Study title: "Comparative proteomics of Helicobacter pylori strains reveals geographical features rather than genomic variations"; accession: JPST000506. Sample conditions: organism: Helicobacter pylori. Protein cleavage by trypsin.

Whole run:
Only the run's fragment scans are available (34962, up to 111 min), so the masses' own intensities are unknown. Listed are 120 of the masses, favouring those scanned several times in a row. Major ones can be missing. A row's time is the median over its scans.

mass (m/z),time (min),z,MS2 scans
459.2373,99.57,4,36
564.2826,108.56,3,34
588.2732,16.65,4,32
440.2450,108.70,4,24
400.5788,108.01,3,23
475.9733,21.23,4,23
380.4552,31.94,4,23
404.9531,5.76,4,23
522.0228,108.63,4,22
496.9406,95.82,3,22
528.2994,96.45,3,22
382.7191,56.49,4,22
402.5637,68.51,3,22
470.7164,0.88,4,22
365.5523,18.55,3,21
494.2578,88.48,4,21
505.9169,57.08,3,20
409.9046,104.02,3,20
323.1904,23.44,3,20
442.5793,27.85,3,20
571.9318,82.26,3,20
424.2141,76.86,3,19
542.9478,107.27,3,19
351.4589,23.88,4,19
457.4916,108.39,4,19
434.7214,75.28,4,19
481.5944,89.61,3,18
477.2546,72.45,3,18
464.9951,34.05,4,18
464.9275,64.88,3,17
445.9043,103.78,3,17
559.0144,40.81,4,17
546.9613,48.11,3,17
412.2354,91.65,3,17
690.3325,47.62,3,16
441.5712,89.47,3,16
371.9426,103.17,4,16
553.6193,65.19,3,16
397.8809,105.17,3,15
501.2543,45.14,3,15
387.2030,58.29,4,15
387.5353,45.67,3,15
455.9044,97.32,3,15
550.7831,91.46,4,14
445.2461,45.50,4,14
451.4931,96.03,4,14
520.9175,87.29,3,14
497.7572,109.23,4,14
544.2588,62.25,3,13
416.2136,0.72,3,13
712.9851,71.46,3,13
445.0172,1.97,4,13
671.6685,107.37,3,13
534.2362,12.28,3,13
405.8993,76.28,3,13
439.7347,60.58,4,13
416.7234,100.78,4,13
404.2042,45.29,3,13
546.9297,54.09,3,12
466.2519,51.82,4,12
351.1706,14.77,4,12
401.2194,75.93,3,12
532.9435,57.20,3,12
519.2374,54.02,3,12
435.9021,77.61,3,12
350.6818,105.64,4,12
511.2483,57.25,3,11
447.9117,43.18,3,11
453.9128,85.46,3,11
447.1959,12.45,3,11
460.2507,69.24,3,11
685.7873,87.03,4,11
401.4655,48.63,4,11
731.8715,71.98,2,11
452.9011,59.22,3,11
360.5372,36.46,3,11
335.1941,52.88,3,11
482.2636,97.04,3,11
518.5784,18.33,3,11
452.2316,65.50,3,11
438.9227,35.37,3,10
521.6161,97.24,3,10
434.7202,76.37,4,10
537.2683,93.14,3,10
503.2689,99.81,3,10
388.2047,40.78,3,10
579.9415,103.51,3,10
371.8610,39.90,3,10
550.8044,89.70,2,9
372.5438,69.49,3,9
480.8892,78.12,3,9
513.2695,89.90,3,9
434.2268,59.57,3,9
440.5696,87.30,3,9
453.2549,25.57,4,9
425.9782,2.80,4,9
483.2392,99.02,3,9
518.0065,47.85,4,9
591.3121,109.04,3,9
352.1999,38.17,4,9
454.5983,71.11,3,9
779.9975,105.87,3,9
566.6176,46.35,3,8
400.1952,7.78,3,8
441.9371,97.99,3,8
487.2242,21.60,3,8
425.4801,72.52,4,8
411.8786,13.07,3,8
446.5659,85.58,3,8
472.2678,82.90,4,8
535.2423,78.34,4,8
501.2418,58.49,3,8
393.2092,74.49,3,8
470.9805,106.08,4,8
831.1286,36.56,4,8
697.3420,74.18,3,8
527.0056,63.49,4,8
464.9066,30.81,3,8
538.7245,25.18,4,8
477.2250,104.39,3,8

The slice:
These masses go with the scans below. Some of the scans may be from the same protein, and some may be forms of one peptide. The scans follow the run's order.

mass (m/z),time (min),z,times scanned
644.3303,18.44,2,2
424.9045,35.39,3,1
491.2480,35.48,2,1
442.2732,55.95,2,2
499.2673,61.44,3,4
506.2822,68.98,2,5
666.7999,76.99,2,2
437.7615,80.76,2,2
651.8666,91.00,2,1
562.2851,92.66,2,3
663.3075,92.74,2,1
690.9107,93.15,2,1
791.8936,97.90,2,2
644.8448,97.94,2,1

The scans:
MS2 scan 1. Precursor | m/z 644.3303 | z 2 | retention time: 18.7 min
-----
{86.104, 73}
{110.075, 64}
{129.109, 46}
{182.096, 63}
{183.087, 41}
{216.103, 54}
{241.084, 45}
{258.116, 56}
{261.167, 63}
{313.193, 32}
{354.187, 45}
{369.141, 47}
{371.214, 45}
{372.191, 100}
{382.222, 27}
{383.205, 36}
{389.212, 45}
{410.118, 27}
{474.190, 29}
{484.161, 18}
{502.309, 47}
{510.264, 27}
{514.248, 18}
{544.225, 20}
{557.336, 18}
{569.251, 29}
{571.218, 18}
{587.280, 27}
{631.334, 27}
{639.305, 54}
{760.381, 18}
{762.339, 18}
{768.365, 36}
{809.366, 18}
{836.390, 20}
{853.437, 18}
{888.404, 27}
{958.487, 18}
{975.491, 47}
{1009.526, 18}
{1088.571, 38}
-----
Peaks accounted for:
389.212	y3
631.334	y5
760.381	y6
975.491	y8
1088.571	y9
313.193	b3
372.191	y3-17
510.264	b5-18
639.305	b6-18
768.365	b7-18
Best candidate: QALSQEEIQNK - 99%
Source protein: Cag pathogenicity island protein (cagA, Q9RF16)

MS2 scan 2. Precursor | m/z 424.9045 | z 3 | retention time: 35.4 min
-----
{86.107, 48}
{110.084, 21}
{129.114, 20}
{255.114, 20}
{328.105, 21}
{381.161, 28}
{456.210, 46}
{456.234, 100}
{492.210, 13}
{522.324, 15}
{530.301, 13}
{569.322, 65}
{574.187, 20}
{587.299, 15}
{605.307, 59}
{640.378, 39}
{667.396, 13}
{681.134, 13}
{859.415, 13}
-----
Peaks accounted for:
456.234	b4
569.322	b5
129.114	immonium R
Best candidate: NNARLDNLSKK - 60%
Source protein: a variant or close relative of Cag pathogenicity island protein (cagA, Q9RF16), if the peptide is right

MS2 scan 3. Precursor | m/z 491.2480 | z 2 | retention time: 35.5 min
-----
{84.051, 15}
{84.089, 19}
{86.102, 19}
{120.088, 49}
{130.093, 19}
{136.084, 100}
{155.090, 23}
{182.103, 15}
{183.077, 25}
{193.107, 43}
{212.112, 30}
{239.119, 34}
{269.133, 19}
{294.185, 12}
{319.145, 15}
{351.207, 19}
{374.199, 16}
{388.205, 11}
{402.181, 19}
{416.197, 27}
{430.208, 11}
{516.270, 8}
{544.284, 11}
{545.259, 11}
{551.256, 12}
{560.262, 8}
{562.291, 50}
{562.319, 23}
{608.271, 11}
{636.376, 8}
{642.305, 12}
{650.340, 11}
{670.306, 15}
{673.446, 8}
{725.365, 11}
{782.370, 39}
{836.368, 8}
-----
Peaks accounted for:
294.185	y2
351.207	y3
562.291	y5
725.365	y6
782.370	y7
183.077	b2-17
239.119	b3-18
402.181	b4-18
670.306	b7-18
416.197	internal-PNGF
Best candidate: QAGYPNGFK - 99%
Source protein: ABC transporter substrate-binding protein (HGK51_01530, A0ABD7CB08)

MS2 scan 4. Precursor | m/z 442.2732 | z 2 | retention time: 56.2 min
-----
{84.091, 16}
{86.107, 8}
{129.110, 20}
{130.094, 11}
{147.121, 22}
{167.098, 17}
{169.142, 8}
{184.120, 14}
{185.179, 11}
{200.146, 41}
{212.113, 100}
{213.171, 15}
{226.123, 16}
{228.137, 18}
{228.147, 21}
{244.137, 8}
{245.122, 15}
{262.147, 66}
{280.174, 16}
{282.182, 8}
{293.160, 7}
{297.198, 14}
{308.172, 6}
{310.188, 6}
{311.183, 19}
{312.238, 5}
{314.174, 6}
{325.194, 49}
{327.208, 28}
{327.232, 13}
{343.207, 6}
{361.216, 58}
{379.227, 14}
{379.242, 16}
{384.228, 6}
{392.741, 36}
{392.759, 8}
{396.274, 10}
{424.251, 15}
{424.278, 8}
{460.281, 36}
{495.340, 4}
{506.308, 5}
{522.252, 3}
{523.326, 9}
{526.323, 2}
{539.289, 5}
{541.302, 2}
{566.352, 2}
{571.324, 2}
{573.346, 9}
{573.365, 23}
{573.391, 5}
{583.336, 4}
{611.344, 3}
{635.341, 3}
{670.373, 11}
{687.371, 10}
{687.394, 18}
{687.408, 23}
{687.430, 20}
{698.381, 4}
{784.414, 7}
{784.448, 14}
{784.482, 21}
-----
Peaks accounted for:
361.216	y3
460.281	y4
573.365	y5
687.408	y6
784.448	y7
392.741	y7^2
424.251	b4
523.326	b5
670.373	y6-17
384.228	y7-17^2
293.160	b3-18
506.308	b5-17
Best candidate: VPNIVVDK - 90%
Source protein: ABC transporter substrate-binding protein (HGK51_01530, A0ABD7CB08)

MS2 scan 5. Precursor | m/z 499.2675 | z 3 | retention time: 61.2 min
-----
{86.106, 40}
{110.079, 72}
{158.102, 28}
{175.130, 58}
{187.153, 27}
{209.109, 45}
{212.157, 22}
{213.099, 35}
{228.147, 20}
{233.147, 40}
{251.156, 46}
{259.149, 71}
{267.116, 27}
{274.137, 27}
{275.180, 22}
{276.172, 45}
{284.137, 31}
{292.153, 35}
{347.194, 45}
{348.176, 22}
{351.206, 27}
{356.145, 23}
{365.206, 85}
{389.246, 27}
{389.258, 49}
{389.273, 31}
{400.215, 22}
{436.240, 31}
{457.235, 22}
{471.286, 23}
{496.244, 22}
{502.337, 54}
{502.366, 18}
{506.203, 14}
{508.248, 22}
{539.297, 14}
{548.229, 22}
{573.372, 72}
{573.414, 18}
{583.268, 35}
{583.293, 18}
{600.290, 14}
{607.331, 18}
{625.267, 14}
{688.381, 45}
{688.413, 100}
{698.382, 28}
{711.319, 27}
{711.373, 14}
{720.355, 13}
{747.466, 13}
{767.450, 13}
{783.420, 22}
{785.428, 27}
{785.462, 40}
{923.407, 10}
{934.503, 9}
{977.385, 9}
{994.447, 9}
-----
Peaks accounted for:
276.172	y2
389.246	y3
502.337	y4
573.372	y5
785.462	y7
583.268	b5
711.319	b6
923.407	b8
994.447	b9
767.450	y7-18
Best candidate: NIHAM[Oxidation]QPDAIITR - 55%; NIHSMQPDAIITR - 35%
Source protein: Aspartate carbamoyltransferase (pyrB, A0ABD7CBD4), if the peptide is right

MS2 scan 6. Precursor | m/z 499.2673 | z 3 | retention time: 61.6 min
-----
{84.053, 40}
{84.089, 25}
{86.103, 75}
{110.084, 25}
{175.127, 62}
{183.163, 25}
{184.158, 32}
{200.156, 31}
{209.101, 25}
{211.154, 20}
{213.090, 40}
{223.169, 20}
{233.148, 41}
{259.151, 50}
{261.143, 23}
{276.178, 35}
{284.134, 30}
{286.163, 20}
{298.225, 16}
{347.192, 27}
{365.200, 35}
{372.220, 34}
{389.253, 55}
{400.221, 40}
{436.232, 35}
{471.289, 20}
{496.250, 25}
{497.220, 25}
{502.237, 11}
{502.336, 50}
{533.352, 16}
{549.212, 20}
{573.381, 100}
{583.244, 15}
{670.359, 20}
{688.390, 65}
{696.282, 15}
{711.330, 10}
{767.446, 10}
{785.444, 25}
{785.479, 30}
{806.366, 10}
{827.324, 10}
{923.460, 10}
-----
Peaks accounted for:
389.253	y3
502.336	y4
573.381	y5
688.390	y6
785.444	y7
365.200	b3
436.232	b4
711.330	b6
372.220	y3-17
767.446	y7-18
Best candidate: NIHAM[Oxidation]QPDAIITR - 90%; NIHSMQPDAIITR - 10%
Source protein: Aspartate carbamoyltransferase (pyrB, A0ABD7CBD4)

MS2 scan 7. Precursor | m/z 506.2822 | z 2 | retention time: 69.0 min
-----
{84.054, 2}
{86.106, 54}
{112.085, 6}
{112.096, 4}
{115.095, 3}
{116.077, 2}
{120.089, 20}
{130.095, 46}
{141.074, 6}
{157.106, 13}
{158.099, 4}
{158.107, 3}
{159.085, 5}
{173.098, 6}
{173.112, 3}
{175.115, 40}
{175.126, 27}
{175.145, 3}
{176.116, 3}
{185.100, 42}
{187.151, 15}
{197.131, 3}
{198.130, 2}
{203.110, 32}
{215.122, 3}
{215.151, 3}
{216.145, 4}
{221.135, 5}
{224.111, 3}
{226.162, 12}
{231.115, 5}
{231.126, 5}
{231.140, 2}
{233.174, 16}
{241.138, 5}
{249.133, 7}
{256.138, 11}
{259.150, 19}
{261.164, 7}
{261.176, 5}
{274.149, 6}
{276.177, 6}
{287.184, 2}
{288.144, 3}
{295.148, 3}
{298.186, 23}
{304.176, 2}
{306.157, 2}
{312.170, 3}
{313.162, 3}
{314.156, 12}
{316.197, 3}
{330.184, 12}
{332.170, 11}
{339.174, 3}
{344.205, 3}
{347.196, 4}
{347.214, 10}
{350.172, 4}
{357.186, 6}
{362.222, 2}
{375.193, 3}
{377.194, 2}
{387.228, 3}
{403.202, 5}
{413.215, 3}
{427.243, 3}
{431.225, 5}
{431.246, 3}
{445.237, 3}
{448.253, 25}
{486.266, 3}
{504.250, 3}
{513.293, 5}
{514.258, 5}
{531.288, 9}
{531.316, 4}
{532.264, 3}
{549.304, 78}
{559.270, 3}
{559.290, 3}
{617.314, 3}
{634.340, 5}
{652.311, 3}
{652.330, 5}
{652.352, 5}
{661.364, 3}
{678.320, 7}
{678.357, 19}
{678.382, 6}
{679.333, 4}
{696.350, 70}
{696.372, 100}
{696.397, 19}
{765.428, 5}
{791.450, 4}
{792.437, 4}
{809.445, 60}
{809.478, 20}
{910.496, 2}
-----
Peaks accounted for:
448.253	y4
549.304	y5
696.372	y6
809.445	y7
910.496	y8
330.184	y3-17
431.225	y4-17
531.288	y5-18
532.264	y5-17
678.357	y6-18
679.333	y6-17
791.450	y7-18
792.437	y7-17
445.237	b4-18
350.172	internal-FTT
Best candidate: TTIFTTATR - 99%
Source protein: ABC transporter substrate-binding protein (HGK51_01530, A0ABD7CB08)

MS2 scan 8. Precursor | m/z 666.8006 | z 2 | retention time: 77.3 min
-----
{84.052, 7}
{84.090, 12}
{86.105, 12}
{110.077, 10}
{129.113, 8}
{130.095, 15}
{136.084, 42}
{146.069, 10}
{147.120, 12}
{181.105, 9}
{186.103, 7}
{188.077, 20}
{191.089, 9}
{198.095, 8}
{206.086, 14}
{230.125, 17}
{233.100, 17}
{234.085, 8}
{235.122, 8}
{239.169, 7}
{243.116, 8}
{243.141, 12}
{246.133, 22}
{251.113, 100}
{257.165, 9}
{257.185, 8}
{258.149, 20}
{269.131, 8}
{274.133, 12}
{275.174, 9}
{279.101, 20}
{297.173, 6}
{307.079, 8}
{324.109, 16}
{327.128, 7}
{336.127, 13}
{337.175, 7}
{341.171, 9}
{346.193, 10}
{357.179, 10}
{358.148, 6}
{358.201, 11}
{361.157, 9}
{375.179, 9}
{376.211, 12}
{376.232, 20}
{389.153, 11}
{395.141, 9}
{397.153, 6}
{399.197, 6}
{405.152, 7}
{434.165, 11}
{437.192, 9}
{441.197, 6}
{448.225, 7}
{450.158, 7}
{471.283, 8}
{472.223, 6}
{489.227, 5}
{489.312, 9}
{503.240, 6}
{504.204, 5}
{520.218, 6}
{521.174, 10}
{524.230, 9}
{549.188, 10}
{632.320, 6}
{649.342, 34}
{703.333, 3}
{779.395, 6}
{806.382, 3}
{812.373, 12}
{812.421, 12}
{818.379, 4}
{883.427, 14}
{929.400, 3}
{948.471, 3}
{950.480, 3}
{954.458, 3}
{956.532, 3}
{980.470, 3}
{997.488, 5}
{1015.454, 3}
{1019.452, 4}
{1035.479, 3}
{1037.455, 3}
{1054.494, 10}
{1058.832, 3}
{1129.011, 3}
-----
Peaks accounted for:
275.174	y2
489.312	y4
649.342	y5
883.427	y7
997.488	y8
1054.494	y9
279.101	b2
336.127	b3
450.158	b4
257.165	y2-18
258.149	y2-17
632.320	y5-17
980.470	y8-17
1037.455	y9-17
Best candidate: DYGNAYC[Carbamidomethyl]ITQK - 90%
Source protein: Aspartate carbamoyltransferase (pyrB, A0ABD7CBD4)

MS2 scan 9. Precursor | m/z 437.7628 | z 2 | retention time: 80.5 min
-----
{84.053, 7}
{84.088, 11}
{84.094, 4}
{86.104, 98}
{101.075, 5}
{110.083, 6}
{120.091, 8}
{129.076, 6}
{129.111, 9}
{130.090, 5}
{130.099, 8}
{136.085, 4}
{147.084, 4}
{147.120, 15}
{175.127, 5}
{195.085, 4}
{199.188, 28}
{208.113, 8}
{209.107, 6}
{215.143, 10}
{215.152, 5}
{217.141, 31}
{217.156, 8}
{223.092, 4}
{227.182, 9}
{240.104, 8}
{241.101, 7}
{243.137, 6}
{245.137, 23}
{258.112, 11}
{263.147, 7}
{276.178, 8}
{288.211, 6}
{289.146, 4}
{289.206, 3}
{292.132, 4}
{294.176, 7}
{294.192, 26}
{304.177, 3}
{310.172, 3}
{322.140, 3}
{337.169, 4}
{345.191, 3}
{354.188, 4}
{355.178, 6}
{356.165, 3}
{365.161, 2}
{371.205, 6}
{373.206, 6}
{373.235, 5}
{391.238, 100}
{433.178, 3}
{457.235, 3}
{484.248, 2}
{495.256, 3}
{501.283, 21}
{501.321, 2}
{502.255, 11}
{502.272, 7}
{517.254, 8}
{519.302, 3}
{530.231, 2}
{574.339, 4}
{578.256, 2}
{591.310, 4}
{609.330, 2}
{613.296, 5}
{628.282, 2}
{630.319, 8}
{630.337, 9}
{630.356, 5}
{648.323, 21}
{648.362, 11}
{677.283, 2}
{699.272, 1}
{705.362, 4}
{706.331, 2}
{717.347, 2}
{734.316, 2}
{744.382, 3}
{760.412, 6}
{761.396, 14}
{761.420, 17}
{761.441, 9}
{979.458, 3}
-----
Peaks accounted for:
294.176	y2
391.238	y3
519.302	y4
648.323	y5
761.420	y6
501.283	y4-18
502.272	y4-17
630.319	y5-18
744.382	y6-17
Best candidate: ILEQPFK - 95%
Source protein: Type III pantothenate kinase (coaX, A0AAW9KCD4)

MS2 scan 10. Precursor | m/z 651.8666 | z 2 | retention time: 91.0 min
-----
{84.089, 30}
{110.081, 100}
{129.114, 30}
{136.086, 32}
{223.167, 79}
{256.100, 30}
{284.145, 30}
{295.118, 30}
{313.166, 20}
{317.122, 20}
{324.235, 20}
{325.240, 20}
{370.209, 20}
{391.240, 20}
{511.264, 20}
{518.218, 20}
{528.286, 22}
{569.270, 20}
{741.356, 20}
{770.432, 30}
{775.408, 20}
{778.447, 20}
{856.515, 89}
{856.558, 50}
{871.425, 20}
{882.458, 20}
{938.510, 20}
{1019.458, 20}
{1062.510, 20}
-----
Peaks accounted for: no ion series assigned
Best candidate: unidentified

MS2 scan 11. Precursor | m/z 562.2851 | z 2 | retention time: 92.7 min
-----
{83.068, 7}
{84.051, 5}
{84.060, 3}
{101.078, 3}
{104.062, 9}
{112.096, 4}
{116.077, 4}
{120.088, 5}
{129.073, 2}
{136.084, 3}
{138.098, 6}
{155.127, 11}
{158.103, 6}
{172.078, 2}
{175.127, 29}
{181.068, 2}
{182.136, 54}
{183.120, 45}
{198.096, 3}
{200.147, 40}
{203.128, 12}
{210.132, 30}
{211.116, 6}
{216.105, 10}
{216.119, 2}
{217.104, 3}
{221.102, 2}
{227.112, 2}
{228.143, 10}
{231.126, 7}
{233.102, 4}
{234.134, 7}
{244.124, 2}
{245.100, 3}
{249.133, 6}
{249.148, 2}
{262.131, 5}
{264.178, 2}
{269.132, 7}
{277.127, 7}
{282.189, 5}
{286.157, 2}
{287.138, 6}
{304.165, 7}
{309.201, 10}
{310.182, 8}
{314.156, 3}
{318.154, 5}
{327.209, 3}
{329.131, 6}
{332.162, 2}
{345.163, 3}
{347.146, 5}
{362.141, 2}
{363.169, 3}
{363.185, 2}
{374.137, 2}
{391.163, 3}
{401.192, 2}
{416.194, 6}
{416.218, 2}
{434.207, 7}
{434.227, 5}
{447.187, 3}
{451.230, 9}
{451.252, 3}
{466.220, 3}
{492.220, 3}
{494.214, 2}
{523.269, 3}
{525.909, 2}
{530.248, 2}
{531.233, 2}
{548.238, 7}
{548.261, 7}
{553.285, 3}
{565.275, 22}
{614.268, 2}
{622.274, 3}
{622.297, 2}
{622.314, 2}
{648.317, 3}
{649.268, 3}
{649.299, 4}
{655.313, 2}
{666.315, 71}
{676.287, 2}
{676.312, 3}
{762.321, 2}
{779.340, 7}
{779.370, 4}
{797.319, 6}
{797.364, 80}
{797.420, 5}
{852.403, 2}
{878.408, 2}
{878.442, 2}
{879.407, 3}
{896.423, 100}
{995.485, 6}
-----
Peaks accounted for:
304.165	y2
451.230	y3
565.275	y4
666.315	y5
797.364	y6
896.423	y7
995.485	y8
327.209	b3
287.138	y2-17
434.207	y3-17
548.238	y4-17
648.317	y5-18
649.299	y5-17
779.340	y6-18
878.408	y7-18
879.407	y7-17
310.182	b3-17
655.313	b6-18
553.285	precursor-18^2
314.156	internal-VMT-18
332.162	internal-VMT
363.169	internal-TNF
391.163	internal-NFE
Best candidate: QVVMTNFER - 99%
Source protein: M3 family oligoendopeptidase (F7218_01730, A0A7K1NZH6)

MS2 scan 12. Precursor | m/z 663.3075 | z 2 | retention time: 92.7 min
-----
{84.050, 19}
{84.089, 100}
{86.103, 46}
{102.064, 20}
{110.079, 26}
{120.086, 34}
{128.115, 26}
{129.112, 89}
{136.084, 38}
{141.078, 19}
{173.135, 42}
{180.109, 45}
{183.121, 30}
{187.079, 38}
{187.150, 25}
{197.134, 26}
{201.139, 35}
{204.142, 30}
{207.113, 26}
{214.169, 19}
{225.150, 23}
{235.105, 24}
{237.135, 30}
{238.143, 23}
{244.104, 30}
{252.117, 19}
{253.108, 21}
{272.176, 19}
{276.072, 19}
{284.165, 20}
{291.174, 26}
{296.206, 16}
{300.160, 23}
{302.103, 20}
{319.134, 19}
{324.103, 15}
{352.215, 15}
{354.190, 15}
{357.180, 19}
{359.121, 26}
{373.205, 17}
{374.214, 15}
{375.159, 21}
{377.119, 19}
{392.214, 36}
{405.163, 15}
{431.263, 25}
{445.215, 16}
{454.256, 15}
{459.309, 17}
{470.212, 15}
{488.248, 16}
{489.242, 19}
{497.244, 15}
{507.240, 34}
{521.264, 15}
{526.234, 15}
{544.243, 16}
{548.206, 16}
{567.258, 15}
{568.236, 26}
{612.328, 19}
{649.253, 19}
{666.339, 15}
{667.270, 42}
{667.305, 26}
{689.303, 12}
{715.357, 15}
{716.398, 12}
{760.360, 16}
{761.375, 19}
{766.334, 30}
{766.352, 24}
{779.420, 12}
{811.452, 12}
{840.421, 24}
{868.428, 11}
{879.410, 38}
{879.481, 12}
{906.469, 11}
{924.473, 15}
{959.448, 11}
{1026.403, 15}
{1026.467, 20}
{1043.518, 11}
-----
Peaks accounted for:
392.214	y4
507.240	y5
667.270	y6
766.334	y7
879.410	y8
1026.467	y9
300.160	b3
649.253	y6-18
375.159	y7-17^2
Best candidate: GELM[Oxidation]LVC[Carbamidomethyl]DTSGK - 90%
Source protein: DUF177 domain-containing protein (HGK51_01040, A0ABD7CBK0)

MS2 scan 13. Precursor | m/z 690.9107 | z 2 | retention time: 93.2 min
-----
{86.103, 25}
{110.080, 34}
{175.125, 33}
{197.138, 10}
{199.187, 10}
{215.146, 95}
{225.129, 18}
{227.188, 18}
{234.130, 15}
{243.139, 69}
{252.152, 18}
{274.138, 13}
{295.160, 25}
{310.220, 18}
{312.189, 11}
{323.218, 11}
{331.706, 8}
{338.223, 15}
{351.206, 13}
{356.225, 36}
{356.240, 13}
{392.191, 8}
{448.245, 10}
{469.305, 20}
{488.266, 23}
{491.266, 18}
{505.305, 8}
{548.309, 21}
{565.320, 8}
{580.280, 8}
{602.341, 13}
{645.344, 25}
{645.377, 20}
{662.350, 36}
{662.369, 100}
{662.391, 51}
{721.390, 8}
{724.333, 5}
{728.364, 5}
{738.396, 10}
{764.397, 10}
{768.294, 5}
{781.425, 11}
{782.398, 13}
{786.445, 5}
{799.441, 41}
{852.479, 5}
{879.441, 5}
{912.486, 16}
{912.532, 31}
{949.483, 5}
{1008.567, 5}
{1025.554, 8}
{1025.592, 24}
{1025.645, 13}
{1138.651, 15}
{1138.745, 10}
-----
Peaks accounted for:
565.320	y5
662.369	y6
799.441	y7
912.532	y8
1025.592	y9
243.139	b2
356.225	b3
469.305	b4
491.266	y4-17
548.309	y5-17
645.344	y6-17
782.398	y7-17
448.245	y8-17^2
1008.567	y9-17
225.129	b2-18
351.206	internal-PGPV
488.266	internal-PGPVH
Best candidate: EIIILHPGPVHR - 99%
Source protein: Aspartate carbamoyltransferase (pyrB, A0ABD7CBD4)

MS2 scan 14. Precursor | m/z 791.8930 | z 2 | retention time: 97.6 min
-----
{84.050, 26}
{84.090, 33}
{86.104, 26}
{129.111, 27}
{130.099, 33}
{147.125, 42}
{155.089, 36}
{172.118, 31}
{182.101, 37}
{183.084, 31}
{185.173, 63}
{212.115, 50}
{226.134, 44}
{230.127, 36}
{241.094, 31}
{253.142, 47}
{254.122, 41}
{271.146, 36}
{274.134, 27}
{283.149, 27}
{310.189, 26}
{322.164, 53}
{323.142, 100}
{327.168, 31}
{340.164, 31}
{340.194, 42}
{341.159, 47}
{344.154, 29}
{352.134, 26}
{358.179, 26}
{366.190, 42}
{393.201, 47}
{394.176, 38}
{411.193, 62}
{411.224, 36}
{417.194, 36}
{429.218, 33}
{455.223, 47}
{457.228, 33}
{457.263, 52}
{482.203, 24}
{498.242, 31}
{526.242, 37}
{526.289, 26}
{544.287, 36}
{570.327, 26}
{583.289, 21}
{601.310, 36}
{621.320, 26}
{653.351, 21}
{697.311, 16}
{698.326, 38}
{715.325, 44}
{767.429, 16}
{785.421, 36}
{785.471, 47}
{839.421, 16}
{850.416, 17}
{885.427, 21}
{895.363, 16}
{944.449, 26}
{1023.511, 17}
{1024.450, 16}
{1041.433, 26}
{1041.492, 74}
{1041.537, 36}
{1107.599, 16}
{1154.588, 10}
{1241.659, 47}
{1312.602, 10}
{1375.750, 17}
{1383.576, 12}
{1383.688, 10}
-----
Peaks accounted for:
544.287	y4
944.449	y8
1041.492	y9
1154.588	y10
1383.688	y13
358.179	b4
429.218	b5
583.289	y5-18
698.326	y6-17
340.164	b4-18
411.193	b5-18
Best candidate: QAASAIPTQNGSFYK - 90%
Source protein: ABC transporter substrate-binding protein (HGK51_01530, A0ABD7CB08)

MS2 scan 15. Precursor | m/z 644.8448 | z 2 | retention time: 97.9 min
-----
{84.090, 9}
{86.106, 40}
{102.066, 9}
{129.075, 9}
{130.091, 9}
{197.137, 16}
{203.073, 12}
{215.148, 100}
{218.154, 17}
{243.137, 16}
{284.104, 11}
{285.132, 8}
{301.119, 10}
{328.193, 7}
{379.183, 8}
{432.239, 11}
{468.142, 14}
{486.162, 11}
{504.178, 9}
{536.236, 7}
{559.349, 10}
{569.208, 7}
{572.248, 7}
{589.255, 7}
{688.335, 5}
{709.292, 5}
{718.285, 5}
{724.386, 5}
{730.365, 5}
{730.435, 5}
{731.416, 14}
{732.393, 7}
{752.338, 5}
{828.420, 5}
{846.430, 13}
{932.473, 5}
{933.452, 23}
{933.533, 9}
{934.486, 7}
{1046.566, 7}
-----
Peaks accounted for:
218.154	y2
732.393	y7
846.430	y8
1046.566	y10
243.137	b2
828.420	y8-18
Best candidate: IESLNQAVSEAK - 90%
Source protein: a variant or close relative of Cag pathogenicity island protein (cagA, Q9RF16)

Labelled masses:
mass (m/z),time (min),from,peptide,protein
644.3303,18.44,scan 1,QALSQEEIQNK,cagA
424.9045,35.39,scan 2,NNARLDNLSKK (uncertain),"a variant or close relative of cagA, if the peptide is right"
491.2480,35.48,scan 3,QAGYPNGFK,ABC transporter substrate-binding protein (A0ABD7CB08)
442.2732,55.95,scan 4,VPNIVVDK,ABC transporter substrate-binding protein (A0ABD7CB08)
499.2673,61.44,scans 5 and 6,NIHAM[Oxidation]QPDAIITR,pyrB
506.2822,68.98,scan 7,TTIFTTATR,ABC transporter substrate-binding protein (A0ABD7CB08)
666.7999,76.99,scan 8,DYGNAYC[Carbamidomethyl]ITQK,pyrB
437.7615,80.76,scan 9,ILEQPFK,coaX
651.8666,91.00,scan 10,not assigned,-
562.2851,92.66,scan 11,QVVMTNFER,M3 family oligoendopeptidase (A0A7K1NZH6)
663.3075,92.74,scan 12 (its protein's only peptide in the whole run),GELM[Oxidation]LVC[Carbamidomethyl]DTSGK,DUF177 domain-containing protein (A0ABD7CBK0) (rests on one peptide)
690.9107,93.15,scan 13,EIIILHPGPVHR,pyrB
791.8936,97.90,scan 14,QAASAIPTQNGSFYK,ABC transporter substrate-binding protein (A0ABD7CB08)
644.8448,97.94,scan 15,IESLNQAVSEAK,a variant or close relative of cagA

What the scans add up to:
- Scans 1 and 15: 2 peptides of Cag pathogenicity island protein (cagA, Q9RF16) or of its close relatives. Scan 2 may belong here too.
- Scans 3, 4, 7 and 14: 4 peptides of ABC transporter substrate-binding protein (HGK51_01530, A0ABD7CB08). These scans cover residues 296-303, 382-399 and 462-476 of its 549 residues.
- Scans 6, 8 and 13: 3 peptides of Aspartate carbamoyltransferase (pyrB, A0ABD7CBD4). These scans cover residues 97-109, 239-249 and 259-270 of its 307 residues. Scan 5 may belong here too.